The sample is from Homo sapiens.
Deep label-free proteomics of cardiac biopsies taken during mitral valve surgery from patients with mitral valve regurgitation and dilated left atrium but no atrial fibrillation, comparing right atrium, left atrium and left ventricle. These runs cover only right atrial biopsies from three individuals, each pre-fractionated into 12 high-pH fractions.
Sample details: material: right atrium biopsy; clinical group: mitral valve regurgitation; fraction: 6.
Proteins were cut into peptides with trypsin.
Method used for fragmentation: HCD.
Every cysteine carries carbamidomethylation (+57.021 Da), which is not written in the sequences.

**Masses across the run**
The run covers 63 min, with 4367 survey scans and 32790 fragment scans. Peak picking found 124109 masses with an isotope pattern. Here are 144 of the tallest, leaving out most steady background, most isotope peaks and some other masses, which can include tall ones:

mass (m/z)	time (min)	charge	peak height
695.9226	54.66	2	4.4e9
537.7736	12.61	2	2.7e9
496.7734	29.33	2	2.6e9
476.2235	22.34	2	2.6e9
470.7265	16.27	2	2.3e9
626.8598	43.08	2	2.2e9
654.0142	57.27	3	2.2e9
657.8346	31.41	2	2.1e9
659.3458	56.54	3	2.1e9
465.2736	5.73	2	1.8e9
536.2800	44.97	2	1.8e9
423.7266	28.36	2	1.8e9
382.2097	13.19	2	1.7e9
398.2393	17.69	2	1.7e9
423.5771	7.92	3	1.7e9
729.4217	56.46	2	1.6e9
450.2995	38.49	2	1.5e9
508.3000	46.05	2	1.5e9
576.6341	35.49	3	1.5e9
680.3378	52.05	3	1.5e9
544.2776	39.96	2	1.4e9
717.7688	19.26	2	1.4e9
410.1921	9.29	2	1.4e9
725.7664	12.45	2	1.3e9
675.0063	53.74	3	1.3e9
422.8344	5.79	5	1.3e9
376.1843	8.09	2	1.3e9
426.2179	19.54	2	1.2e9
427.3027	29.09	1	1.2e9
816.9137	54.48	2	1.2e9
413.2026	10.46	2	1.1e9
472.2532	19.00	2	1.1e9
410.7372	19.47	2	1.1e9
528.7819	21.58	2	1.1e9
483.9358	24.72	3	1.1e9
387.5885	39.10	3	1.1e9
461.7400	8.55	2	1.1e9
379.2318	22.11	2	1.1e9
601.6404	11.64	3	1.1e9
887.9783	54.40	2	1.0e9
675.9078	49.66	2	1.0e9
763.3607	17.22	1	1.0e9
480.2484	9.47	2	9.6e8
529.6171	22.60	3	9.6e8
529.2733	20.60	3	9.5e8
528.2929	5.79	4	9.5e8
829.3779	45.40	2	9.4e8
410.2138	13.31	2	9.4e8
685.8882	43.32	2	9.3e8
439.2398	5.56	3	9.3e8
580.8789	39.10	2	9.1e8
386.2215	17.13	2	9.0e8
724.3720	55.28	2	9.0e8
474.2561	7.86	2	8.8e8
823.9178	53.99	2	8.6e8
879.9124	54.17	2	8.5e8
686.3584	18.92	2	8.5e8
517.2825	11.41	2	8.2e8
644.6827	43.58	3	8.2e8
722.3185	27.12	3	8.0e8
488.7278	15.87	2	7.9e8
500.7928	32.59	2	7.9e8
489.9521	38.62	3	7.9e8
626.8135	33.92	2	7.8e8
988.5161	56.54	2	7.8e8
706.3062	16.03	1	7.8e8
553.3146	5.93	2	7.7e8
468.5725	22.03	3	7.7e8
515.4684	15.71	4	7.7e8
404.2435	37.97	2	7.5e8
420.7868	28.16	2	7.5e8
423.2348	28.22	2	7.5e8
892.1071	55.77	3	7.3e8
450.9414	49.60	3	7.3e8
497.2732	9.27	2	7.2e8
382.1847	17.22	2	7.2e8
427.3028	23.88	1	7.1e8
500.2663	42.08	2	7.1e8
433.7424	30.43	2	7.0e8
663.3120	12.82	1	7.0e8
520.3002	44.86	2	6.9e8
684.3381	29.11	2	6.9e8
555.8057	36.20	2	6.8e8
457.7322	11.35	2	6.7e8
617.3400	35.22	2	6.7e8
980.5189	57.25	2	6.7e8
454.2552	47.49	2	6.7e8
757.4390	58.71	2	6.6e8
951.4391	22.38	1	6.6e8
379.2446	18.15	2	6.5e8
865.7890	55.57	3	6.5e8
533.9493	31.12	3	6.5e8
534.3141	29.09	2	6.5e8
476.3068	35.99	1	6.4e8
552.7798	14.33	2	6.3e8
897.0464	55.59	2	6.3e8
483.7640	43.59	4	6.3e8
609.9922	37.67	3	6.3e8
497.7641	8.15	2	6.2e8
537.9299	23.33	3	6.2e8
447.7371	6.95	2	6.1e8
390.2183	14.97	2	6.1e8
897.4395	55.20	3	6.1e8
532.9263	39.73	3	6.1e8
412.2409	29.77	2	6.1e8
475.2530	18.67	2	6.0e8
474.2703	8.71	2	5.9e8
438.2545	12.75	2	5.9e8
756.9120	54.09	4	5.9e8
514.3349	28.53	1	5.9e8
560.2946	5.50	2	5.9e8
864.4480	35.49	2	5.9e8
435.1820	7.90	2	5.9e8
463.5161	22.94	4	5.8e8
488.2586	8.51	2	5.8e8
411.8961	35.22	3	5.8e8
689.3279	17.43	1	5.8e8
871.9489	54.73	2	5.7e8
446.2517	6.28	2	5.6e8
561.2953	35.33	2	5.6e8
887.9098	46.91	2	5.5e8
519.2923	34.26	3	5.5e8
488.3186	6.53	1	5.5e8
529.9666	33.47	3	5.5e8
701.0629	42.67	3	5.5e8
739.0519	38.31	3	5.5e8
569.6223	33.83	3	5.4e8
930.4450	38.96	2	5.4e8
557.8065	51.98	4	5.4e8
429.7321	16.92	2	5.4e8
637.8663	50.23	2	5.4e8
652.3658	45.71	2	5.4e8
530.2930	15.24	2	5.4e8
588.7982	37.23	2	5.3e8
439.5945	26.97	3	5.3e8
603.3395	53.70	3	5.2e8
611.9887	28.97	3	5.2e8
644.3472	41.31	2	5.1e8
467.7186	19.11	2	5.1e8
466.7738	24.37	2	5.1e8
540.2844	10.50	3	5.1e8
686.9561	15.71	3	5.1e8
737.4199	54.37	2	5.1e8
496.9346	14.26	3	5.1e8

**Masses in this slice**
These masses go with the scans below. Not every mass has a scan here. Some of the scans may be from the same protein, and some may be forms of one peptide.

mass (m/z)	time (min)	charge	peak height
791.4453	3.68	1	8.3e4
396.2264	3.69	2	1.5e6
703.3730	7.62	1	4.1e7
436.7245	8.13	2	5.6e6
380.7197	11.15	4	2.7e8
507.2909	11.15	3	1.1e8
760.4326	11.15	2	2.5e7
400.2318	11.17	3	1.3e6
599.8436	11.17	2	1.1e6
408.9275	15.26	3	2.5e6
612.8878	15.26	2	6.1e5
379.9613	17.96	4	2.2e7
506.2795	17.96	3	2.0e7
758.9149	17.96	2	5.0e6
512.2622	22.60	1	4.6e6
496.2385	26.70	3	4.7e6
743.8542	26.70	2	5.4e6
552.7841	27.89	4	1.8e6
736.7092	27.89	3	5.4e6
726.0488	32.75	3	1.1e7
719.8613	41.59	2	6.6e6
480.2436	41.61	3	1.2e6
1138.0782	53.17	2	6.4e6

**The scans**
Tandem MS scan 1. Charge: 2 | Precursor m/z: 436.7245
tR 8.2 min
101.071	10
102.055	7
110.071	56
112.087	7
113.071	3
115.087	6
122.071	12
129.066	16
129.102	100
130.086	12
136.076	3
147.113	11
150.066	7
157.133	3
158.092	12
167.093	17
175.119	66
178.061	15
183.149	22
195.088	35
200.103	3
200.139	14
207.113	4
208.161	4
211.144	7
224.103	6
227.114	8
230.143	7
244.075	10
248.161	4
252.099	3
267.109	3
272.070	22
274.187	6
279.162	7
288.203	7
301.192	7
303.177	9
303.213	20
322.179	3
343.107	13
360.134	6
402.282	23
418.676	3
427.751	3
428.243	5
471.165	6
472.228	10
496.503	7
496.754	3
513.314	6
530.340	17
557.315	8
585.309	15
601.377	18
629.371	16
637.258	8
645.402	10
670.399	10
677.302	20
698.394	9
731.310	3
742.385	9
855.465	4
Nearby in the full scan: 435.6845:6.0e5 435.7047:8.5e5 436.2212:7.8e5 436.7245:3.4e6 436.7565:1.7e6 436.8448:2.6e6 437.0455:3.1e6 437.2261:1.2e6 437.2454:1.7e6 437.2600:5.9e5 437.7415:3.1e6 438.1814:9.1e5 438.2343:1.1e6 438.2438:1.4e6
Ions assigned: 175.119 y(1)+ +R; 303.213 y(2)+ +K; 402.282 y(3)+ +V; 530.340 y(4)+ +Q; 601.377 y(5)+ +A; 301.192 y(5)++; 272.070 b(2)+ +[Gln->pyro-Glu]-QC; 343.107 b(3)+ +A; 471.165 b(4)+ +Q; 158.092 y(1)-NH3+; 513.314 y(4)-NH3+; 244.075 a(2)+; 360.134 int(CAQ); 101.071 imm. Q; 112.087 imm. R-NH3
Plausible peptides:
* [Gln->pyro-Glu]-QCAQVKR	0.99
Source protein: Caveolae-associated protein 2 (CAVIN2, O95810)

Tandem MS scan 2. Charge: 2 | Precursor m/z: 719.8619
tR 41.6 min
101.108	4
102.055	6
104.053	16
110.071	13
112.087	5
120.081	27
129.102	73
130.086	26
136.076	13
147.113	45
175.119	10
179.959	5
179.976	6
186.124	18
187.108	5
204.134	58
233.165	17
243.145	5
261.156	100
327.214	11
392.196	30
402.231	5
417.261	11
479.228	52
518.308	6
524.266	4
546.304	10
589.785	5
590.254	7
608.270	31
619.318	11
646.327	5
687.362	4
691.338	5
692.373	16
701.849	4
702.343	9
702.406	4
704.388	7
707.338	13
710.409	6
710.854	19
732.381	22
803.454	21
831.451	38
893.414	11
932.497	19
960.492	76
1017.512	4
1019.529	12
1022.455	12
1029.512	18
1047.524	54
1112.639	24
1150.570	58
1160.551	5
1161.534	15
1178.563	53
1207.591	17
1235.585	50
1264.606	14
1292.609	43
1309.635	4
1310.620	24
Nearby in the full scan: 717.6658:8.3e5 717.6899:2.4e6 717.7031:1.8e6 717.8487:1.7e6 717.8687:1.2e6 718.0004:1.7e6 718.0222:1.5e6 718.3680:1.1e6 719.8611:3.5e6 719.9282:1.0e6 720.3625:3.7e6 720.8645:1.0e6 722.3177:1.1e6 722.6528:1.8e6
Ions assigned: 147.113 y(1)+ +K; 204.134 y(2)+ +G; 392.196 y(4)+ +MG; 479.228 y(5)+ +S; 608.270 y(6)+ +E; 707.338 y(7)+ +V; 893.414 y(8)+ +W; 1022.455 y(9)+ +E; 646.327 y(11)++ +LR; 417.261 b(3)+ +FLR; 546.304 b(4)+ +E; 732.381 b(5)+ +W; 831.451 b(6)+ +V; 960.492 b(7)+ +E; 1047.524 b(8)+ +S; 524.266 b(8)++; 1178.563 b(9)+ +M; 589.785 b(9)++; 1235.585 b(10)+ +G; 1292.609 b(11)+ +G; 129.102 y(1)-H2O+; 130.086 y(1)-NH3+; 186.124 y(2)-H2O+; 187.108 y(2)-NH3+; 243.145 y(3)-H2O+; 590.254 y(6)-H2O+; 1029.512 b(8)-H2O+; 1160.551 b(9)-H2O+; 1161.534 b(9)-NH3+; 233.165 a(2)+; 518.308 a(4)+; 704.388 a(5)+; 803.454 a(6)+; 932.497 a(7)+; 1019.529 a(8)+; 1150.570 a(9)+; 1207.591 a(10)+; 1264.606 a(11)+; 710.854 prec-H2O++; 101.108 imm. K; 102.055 imm. E; 104.053 imm. M; 112.087 imm. R-NH3; 120.081 imm. F
Plausible peptides:
* FLREWVESMGGK	0.99
Source protein: Hsc70-interacting protein (ST13, P50502) (or a close relative)

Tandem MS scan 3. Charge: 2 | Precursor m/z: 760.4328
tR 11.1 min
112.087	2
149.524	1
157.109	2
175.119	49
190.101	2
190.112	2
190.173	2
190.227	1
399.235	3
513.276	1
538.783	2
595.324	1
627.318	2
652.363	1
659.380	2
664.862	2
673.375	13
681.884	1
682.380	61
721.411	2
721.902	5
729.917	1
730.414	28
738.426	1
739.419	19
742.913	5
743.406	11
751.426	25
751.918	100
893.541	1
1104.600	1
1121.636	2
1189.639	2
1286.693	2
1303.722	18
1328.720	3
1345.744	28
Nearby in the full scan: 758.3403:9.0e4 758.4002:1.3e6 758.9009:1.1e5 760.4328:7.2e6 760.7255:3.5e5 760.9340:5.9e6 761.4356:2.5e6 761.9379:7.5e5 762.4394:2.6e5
Ions assigned: 175.119 y(1)+ +R; 893.541 y(7)+; 1121.636 y(9)+ +NN; 682.380 y(11)++ +LE; 399.235 b(3)+ +RLE; 513.276 b(4)+ +N; 627.318 b(5)+ +N; 538.783 b(9)++; 1189.639 b(10)+ +L; 595.324 b(10)++; 1345.744 b(11)+ +R; 673.375 b(11)++; 157.109 y(1)-H2O+; 1104.600 y(9)-NH3+; 1328.720 b(11)-NH3+; 664.862 b(11)-NH3++; 751.426 prec-H2O++; 751.918 prec-NH3++; 112.087 imm. R-NH3
Plausible peptides:
* RLENNHAQLLRR	0.99
Source protein: Caveolae-associated protein 2 (CAVIN2, O95810)

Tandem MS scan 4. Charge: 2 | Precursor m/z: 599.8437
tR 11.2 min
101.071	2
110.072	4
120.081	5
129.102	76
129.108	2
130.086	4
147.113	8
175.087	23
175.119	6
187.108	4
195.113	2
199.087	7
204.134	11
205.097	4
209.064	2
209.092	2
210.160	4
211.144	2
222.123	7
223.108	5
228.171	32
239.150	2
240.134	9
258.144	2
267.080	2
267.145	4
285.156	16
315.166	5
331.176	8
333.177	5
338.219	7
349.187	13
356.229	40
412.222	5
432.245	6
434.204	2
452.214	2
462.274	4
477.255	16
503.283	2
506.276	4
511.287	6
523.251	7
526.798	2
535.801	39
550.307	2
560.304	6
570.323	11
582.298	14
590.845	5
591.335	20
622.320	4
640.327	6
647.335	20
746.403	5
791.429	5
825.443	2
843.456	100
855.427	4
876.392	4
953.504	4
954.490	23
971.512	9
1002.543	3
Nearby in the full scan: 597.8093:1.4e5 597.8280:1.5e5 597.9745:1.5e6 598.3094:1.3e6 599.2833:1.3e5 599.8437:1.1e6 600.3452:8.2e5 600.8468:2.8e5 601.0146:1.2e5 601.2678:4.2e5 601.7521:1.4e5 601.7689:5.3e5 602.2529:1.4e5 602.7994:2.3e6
Ions assigned: 147.113 y(1)+ +K; 204.134 y(2)+ +G; 333.177 y(3)+ +E; 432.245 y(4)+ +V; 503.283 y(5)+ +A; 560.304 y(6)+ +G; 647.335 y(7)+ +S; 746.403 y(8)+ +V; 843.456 y(9)+ +P; 971.512 y(10)+ +Q; 550.307 y(11)++ +K; 228.171 b(2)+ +VK; 356.229 b(3)+ +Q; 129.102 y(1)-H2O+; 130.086 y(1)-NH3+; 187.108 y(2)-NH3+; 315.166 y(3)-H2O+; 825.443 y(9)-H2O+; 953.504 y(10)-H2O+; 954.490 y(10)-NH3+; 477.255 y(10)-H2O++; 210.160 b(2)-H2O+; 211.144 b(2)-NH3+; 338.219 b(3)-H2O+; 591.335 prec-NH3++; 412.222 int(QPVS); 511.287 int(PVSGAV); 101.071 imm. Q
Plausible peptides:
* VKQPVSGAVEGK	0.99
Source protein: Caveolae-associated protein 2 (CAVIN2, O95810)

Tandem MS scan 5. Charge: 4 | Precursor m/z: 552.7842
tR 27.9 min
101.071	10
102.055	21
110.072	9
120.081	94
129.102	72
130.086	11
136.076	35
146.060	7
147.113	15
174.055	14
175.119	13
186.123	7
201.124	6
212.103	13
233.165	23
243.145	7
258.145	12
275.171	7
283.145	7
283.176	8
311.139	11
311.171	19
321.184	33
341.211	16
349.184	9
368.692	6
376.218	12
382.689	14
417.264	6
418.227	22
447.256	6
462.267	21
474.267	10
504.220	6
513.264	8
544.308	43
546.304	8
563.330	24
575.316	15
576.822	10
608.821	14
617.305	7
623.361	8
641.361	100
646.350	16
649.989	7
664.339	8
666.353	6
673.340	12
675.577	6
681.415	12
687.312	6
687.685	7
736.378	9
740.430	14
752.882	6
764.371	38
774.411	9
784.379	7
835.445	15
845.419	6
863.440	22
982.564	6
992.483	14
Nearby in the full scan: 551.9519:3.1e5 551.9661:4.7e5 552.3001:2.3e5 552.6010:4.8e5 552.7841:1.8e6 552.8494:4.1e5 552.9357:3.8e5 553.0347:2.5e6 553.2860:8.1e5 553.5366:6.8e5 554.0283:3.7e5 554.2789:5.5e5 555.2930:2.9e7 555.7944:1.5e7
Against scan 2, this peptide measures about 769.40 Da heavier. Shared peaks include that scan's b(3)+, b(4)+ and y(1)+.
Ions assigned: 147.113 y(1)+ +K; 275.171 y(2)+ +Q; 376.218 y(3)+ +T; 447.256 y(4)+ +A; 544.308 y(5)+ +P; 641.361 y(6)+ +P; 321.184 y(6)++; 740.430 y(7)+ +V; 982.564 y(10)+ +GGK; 608.821 y(12)++ +SM[Oxidation]; 673.340 y(13)++ +E; 649.989 y(17)+++; 687.685 y(18)+++ +L; 417.264 b(3)+ +FLR; 546.304 b(4)+ +E; 764.371 b(5)+ +W[Dioxidation]; 382.689 b(5)++; 863.440 b(6)+ +V; 992.483 b(7)+ +E; 784.379 b(13)++; 129.102 y(1)-H2O+; 130.086 y(1)-NH3+; 258.145 y(2)-NH3+; 576.822 y(12)-CH4SO++; 664.339 y(13)-H2O++; 233.165 a(2)+; 736.378 a(5)+; 835.445 a(6)+; 186.123 int(GK); 243.145 int(GGK); 504.220 int(REW[Dioxidation]); 617.305 int(LREW[Dioxidation]); 101.071 imm. Q; 102.055 imm. E; 120.081 imm. F
Plausible peptides:
* FLREW[Dioxidation]VESM[Oxidation]GGKVPPATQK	0.90
Source protein: Hsc70-interacting protein (ST13, P50502) (or a close relative)

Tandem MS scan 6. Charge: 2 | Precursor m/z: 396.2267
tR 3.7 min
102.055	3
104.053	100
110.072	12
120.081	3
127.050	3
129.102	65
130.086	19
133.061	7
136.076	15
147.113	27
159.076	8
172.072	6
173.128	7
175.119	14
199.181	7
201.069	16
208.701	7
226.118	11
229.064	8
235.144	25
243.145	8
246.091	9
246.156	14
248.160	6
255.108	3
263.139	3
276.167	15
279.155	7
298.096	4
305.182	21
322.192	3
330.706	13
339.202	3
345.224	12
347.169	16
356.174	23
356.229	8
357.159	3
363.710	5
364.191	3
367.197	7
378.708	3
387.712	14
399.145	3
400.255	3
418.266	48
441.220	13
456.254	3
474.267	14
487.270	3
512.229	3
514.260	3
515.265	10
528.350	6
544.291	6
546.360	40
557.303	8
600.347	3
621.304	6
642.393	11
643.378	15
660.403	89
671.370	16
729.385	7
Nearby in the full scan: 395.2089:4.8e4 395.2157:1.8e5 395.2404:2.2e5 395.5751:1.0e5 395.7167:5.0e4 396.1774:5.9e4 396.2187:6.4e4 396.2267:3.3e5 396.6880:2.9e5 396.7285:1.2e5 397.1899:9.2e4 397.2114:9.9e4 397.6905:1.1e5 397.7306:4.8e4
Ions assigned: 147.113 y(1)+ +K; 248.160 y(2)+ +T; 305.182 y(3)+ +G; 418.266 y(4)+ +L; 546.360 y(5)+ +K; 660.403 y(6)+ +N; 330.706 y(6)++; 246.091 b(2)+ +MN; 487.270 b(4)+ +KL; 544.291 b(5)+ +G; 129.102 y(1)-H2O+; 130.086 y(1)-NH3+; 400.255 y(4)-H2O+; 528.350 y(5)-H2O+; 642.393 y(6)-H2O+; 643.378 y(6)-NH3+; 322.192 y(6)-NH3++; 229.064 b(2)-NH3+; 356.174 b(3)-H2O+; 357.159 b(3)-NH3+; 387.712 prec-NH3++; 159.076 int(GT); 243.145 int(NK); 356.229 int(NKL); 104.053 imm. M
Plausible peptides:
* MNKLGTK	0.99
Source protein: Caveolae-associated protein 2 (CAVIN2, O95810)

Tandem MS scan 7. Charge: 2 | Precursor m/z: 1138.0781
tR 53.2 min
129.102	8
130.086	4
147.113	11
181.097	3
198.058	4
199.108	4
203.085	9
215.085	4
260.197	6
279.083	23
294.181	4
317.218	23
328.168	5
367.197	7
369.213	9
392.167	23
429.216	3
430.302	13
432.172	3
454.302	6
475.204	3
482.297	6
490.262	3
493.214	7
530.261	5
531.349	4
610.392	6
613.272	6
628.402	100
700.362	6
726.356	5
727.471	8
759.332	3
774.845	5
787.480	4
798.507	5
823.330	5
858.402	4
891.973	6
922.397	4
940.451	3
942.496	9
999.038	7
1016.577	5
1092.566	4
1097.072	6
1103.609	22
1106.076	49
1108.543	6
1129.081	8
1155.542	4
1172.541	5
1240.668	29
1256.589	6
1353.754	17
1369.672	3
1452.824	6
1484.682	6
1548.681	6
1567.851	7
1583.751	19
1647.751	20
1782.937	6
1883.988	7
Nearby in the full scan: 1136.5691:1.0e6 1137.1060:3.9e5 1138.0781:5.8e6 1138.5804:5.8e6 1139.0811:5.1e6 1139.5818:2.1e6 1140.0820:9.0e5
Ions assigned: 147.113 y(1)+ +K; 260.197 y(2)+ +L; 317.218 y(3)+ +G; 430.302 y(4)+ +L; 531.349 y(5)+ +T; 628.402 y(6)+ +P; 727.471 y(7)+ +V; 798.507 y(8)+ +A; 1016.577 y(9)+ +W[Dioxidation]; 1103.609 y(10)+ +S; 1240.668 y(11)+ +H; 1353.754 y(12)+ +L; 1452.824 y(13)+ +V; 1567.851 y(14)+ +D; 1782.937 y(16)+ +SQ; 891.973 y(16)++; 1883.988 y(17)+ +T; 942.496 y(17)++; 999.038 y(18)++ +I; 279.083 b(2)+ +MM[Oxidation]; 392.167 b(3)+ +I; 493.214 b(4)+ +T; 823.330 b(7)+ +SQD; 922.397 b(8)+ +V; 1172.541 b(10)+ +LH; 1548.681 b(13)+ +SW[Dioxidation]A; 774.845 b(13)++; 1647.751 b(14)+ +V; 129.102 y(1)-H2O+; 130.086 y(1)-NH3+; 610.392 y(6)-H2O+; 215.085 b(2)-CH4SO+; 328.168 b(3)-CH4SO+; 429.216 b(4)-CH4SO+; 475.204 b(4)-H2O+; 759.332 b(7)-CH4SO+; 858.402 b(8)-CH4SO+; 1108.543 b(10)-CH4SO+; 1484.682 b(13)-CH4SO+; 1583.751 b(14)-CH4SO+; 1106.076 prec-CH4SO++; 181.097 int(PT-H2O); 199.108 int(PT); 369.213 int(AVPT); 432.172 int(TSQD); 482.297 int(PTLGL)
Plausible peptides:
* MM[Oxidation]ITSQDVLHSW[Dioxidation]AVPTLGLK	0.55
* M[Oxidation]MITSQDVLHSW[Dioxidation]AVPTLGLK	0.35
Source protein: Cytochrome c oxidase subunit 2 (MT-CO2, P00403)

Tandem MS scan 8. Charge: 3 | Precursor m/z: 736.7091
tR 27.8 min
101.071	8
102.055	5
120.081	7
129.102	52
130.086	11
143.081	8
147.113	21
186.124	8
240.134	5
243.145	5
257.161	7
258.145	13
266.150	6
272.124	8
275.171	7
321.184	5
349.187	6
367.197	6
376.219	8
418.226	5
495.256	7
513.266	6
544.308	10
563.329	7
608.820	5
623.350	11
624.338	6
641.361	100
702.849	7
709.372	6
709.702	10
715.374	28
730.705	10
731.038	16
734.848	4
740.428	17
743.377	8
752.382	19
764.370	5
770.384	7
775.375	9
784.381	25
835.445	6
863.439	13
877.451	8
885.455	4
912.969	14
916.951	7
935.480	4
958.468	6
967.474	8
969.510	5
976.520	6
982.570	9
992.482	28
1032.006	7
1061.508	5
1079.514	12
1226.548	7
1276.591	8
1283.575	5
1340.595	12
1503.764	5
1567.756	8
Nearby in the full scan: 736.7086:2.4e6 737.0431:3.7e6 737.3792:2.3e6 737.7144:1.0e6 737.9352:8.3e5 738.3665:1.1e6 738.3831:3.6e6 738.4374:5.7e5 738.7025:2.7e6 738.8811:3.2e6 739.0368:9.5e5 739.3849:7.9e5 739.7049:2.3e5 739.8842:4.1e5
The same neutral mass as scan 5, in a different charge state and at about the same time. Shared peaks include that scan's y(2)+, y(3)+, y(5)+, y(6)+, y(6)++, y(7)+, y(10)+ and y(12)++.
Ions assigned: 147.113 y(1)+ +K; 275.171 y(2)+ +Q; 376.219 y(3)+ +T; 544.308 y(5)+ +PA; 641.361 y(6)+ +P; 321.184 y(6)++; 740.428 y(7)+ +V; 982.570 y(10)+ +GGK; 608.820 y(12)++ +SM[Oxidation]; 764.370 b(5)+; 863.439 b(6)+ +V; 992.482 b(7)+ +E; 1079.514 b(8)+ +S; 1226.548 b(9)+ +M[Oxidation]; 1283.575 b(10)+ +G; 1340.595 b(11)+ +G; 734.848 b(12)++ +K; 1567.756 b(13)+ +V; 784.381 b(13)++; 916.951 b(16)++ +PPA; 967.474 b(17)++ +T; 129.102 y(1)-H2O+; 130.086 y(1)-NH3+; 257.161 y(2)-H2O+; 258.145 y(2)-NH3+; 623.350 y(6)-H2O+; 624.338 y(6)-NH3+; 1061.508 b(8)-H2O+; 1276.591 b(11)-CH4SO+; 1503.764 b(13)-CH4SO+; 775.375 b(13)-H2O++; 958.468 b(17)-H2O++; 835.445 a(6)+; 715.374 prec-CH4SO+++; 730.705 prec-H2O+++; 731.038 prec-NH3+++; 186.124 int(GK); 243.145 int(GGK); 266.150 int(PPA); 367.197 int(PPAT); 495.256 int(PPATQ); 101.071 imm. Q; 102.055 imm. E; 120.081 imm. F
Plausible peptides:
* FLREW[Dioxidation]VESM[Oxidation]GGKVPPATQK	0.85
* something else	0.15
Source protein: Hsc70-interacting protein (ST13, P50502) (or a close relative)

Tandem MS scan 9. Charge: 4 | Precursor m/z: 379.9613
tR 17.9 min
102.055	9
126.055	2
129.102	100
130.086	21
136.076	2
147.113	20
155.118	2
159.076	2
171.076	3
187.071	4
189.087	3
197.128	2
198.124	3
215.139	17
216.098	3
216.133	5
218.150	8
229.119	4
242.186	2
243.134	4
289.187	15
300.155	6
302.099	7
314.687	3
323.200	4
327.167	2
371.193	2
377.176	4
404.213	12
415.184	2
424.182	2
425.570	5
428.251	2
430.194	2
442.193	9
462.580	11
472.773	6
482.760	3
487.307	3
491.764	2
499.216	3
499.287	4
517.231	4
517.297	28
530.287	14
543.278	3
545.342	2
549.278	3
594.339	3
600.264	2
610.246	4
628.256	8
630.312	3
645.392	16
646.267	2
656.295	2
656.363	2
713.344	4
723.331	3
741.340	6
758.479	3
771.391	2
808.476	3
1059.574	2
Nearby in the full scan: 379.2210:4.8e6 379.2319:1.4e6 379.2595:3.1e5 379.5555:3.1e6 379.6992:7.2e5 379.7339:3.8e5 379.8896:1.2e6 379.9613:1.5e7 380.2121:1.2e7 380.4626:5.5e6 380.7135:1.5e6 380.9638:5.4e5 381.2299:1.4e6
Ions assigned: 147.113 y(1)+ +K; 218.150 y(2)+ +A; 289.187 y(3)+ +A; 404.213 y(4)+ +D; 517.297 y(5)+ +L; 645.392 y(6)+ +K; 323.200 y(6)++; 758.479 y(7)+ +I; 472.773 y(9)++ +GE; 1059.574 y(10)+ +D; 530.287 y(10)++; 594.339 y(11)++ +K; 425.570 y(12)+++ +S; 243.134 b(2)+ +LE; 630.312 b(6)+; 129.102 y(1)-H2O+; 130.086 y(1)-NH3+; 499.287 y(5)-H2O+; 314.687 y(6)-NH3++; 741.340 b(7)-H2O+; 491.764 b(9)-H2O++; 215.139 a(2)+; 159.076 int(GE-CO); 187.071 int(GE); 198.124 int(SK-H2O); 216.133 int(SK); 229.119 int(LD); 242.186 int(IK); 300.155 int(GEI); 302.099 int(DGE); 371.193 int(LDAA); 415.184 int(DGEI); 428.251 int(GEIK); 430.194 int(KDGE); 102.055 imm. E
Plausible peptides:
* LESKDGEIKLDAAK	0.99
Source protein: Delta-sarcoglycan (SGCD, Q92629)

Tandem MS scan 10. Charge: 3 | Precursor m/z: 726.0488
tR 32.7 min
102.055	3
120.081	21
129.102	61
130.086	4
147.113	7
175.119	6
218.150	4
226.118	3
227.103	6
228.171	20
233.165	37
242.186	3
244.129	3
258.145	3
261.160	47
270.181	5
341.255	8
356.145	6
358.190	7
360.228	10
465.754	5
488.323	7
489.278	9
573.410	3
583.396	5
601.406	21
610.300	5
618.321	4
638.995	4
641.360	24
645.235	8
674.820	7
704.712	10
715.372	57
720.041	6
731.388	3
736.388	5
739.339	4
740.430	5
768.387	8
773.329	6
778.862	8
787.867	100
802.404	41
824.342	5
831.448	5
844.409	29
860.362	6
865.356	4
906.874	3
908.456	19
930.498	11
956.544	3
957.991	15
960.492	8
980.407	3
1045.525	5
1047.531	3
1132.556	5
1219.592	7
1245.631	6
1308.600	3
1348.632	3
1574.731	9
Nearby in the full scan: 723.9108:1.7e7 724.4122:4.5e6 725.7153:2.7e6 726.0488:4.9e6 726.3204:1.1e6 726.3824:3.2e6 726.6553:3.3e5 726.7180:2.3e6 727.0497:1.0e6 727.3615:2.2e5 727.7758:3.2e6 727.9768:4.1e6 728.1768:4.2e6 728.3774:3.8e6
Ions assigned: 175.119 y(1)+ +R; 489.278 y(4)+ +TVN; 618.321 y(5)+ +E; 715.372 y(6)+ +P; 358.190 y(6)++; 802.404 y(7)+ +S; 930.498 y(8)+ +K; 465.754 y(8)++; 1045.525 y(9)+ +D; 1132.556 y(10)+ +S; 1219.592 y(11)+ +S; 610.300 y(11)++; 1348.632 y(12)+ +E; 674.820 y(12)++; 739.339 y(13)++ +E; 1574.731 y(14)+ +P; 787.867 y(14)++; 844.409 y(15)++ +I; 908.456 y(16)++ +K; 957.991 y(17)++ +V; 638.995 y(17)+++; 261.160 b(2)+ +FL; 360.228 b(3)+ +V; 488.323 b(4)+ +K; 601.406 b(5)+ +I; 956.544 b(8)+ +PEE; 1245.631 b(11)+ +SSD; 778.862 y(14)-H2O++; 583.396 b(5)-H2O+; 233.165 a(2)+; 573.410 a(5)+; 720.041 prec-NH3+++; 227.103 int(PE); 228.171 int(VK); 242.186 int(KI); 244.129 int(DK); 341.255 int(LVK); 356.145 int(PEE); 645.235 int(PEESSD); 102.055 imm. E; 120.081 imm. F
Plausible peptides:
* FLVKIPEESSDKSPETVNR selected as M+1	0.90
Source protein: Muscular LMNA-interacting protein (MLIP, Q5VWP3)

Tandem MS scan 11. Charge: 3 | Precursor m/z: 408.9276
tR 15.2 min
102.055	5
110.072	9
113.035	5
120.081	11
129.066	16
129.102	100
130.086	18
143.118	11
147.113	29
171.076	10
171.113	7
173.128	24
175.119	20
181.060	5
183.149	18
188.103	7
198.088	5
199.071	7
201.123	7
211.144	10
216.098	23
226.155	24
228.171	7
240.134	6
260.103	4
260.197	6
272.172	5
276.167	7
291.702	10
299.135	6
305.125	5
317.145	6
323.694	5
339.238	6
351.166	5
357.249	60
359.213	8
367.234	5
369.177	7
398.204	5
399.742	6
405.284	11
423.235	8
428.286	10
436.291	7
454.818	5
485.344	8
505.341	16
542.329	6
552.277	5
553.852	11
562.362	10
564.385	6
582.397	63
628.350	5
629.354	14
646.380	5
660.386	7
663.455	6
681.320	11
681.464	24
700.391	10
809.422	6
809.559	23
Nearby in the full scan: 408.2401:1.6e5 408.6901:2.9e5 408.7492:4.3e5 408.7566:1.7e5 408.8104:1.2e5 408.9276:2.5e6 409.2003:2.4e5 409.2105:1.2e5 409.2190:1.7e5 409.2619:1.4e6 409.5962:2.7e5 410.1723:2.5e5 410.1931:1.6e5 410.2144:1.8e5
Ions assigned: 147.113 y(1)+ +K; 260.197 y(2)+ +I; 357.249 y(3)+ +P; 485.344 y(4)+ +K; 582.397 y(5)+ +P; 291.702 y(5)++; 681.464 y(6)+ +V; 809.559 y(7)+ +K; 405.284 y(7)++; 454.818 y(8)++ +V; 505.341 y(9)++ +T; 562.362 y(10)++ +N; 216.098 b(2)+ +TN; 317.145 b(3)+ +T; 129.102 y(1)-H2O+; 130.086 y(1)-NH3+; 339.238 y(3)-H2O+; 553.852 y(10)-NH3++; 198.088 b(2)-H2O+; 199.071 b(2)-NH3+; 299.135 b(3)-H2O+; 398.204 b(4)-H2O+; 188.103 a(2)+; 173.128 int(TV-CO); 183.149 int(PI-CO); 201.123 int(TV); 211.144 int(PI); 226.155 int(PK); 228.171 int(VK); 428.286 int(TVKV); 436.291 int(PKPI)
Plausible peptides:
* TNTVKVPKPIK	0.99
Source protein: Ketosamine-3-kinase (FN3KRP, Q9HA64)

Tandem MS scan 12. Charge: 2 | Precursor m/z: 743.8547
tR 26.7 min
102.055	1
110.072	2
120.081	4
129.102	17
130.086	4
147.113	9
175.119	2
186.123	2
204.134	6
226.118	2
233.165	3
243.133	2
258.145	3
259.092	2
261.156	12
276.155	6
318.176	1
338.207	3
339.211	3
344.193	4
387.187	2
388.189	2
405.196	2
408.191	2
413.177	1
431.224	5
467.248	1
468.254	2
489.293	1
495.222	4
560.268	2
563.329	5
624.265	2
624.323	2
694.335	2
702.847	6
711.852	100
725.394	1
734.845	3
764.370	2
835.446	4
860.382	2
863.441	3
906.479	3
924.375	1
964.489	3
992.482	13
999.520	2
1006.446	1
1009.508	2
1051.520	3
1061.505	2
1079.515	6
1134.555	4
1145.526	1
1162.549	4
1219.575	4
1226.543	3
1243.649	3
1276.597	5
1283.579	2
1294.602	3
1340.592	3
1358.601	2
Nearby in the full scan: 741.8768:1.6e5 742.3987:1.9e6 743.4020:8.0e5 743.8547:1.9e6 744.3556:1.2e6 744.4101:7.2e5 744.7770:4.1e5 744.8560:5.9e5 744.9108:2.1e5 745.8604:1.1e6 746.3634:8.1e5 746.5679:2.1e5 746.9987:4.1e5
Compared with scan 8, this peptide measures about 721.41 Da lighter. The peaks in common include scan 8's b(5)+, b(6)+, b(7)+, b(8)+, b(9)+, b(10)+, b(11)+ and y(1)+.
Ions assigned: 147.113 y(1)+ +K; 204.134 y(2)+ +G; 408.191 y(4)+ +M[Oxidation]G; 495.222 y(5)+ +S; 624.265 y(6)+ +E; 764.370 b(5)+; 863.441 b(6)+ +V; 992.482 b(7)+ +E; 1079.515 b(8)+ +S; 1226.543 b(9)+ +M[Oxidation]; 1283.579 b(10)+ +G; 1340.592 b(11)+ +G; 129.102 y(1)-H2O+; 130.086 y(1)-NH3+; 186.123 y(2)-H2O+; 344.193 y(4)-CH4SO+; 431.224 y(5)-CH4SO+; 560.268 y(6)-CH4SO+; 924.375 y(8)-NH3+; 1006.446 y(9)-CH4SO+; 1162.549 y(10)-CH4SO+; 1061.505 b(8)-H2O+; 1219.575 b(10)-CH4SO+; 1276.597 b(11)-CH4SO+; 233.165 a(2)+; 835.446 a(6)+; 964.489 a(7)+; 1051.520 a(8)+; 711.852 prec-CH4SO++; 734.845 prec-H2O++; 102.055 imm. E; 120.081 imm. F
Plausible peptides:
* FLREW[Dioxidation]VESM[Oxidation]GGK	0.85
* something else	0.15
Source protein: Hsc70-interacting protein (ST13, P50502) (or a close relative)

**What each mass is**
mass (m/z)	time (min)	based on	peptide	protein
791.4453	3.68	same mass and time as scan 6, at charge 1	MNKLGTK	CAVIN2
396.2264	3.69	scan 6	MNKLGTK	CAVIN2
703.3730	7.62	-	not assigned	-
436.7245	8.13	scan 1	[Gln->pyro-Glu]-QCAQVKR	CAVIN2
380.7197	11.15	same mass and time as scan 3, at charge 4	RLENNHAQLLRR	CAVIN2
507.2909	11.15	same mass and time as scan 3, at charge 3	RLENNHAQLLRR	CAVIN2
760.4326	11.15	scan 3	RLENNHAQLLRR	CAVIN2
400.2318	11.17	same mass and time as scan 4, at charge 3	VKQPVSGAVEGK	CAVIN2
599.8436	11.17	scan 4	VKQPVSGAVEGK	CAVIN2
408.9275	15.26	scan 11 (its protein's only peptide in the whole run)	TNTVKVPKPIK	FN3KRP (rests on one peptide)
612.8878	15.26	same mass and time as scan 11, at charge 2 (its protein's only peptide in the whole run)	TNTVKVPKPIK	FN3KRP (rests on one peptide)
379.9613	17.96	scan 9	LESKDGEIKLDAAK	SGCD
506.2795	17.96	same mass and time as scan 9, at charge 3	LESKDGEIKLDAAK	SGCD
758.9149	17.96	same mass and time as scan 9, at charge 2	LESKDGEIKLDAAK	SGCD
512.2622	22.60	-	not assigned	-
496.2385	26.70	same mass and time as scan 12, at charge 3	FLREW[Dioxidation]VESM[Oxidation]GGK	ST13 (or a close relative)
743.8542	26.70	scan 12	FLREW[Dioxidation]VESM[Oxidation]GGK	ST13 (or a close relative)
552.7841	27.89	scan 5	FLREW[Dioxidation]VESM[Oxidation]GGKVPPATQK	ST13 (or a close relative)
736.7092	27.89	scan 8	FLREW[Dioxidation]VESM[Oxidation]GGKVPPATQK	ST13 (or a close relative)
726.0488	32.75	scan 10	FLVKIPEESSDKSPETVNR selected as M+1	MLIP
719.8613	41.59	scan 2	FLREWVESMGGK	ST13 (or a close relative)
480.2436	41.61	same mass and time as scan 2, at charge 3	FLREWVESMGGK	ST13 (or a close relative)
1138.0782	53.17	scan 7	MM[Oxidation]ITSQDVLHSW[Dioxidation]AVPTLGLK (site uncertain)	MT-CO2

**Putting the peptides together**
- Scans 1, 3, 4 and 6: 4 peptides of Caveolae-associated protein 2 (CAVIN2, O95810). These scans cover residues 135-152, 172-183 and 255-261 of its 425 residues.
- Scans 2, 5, 8 and 12: 2 peptides of Hsc70-interacting protein (ST13, P50502). These scans cover residues 30-48 of its 369 residues. Each could also come from a close relative.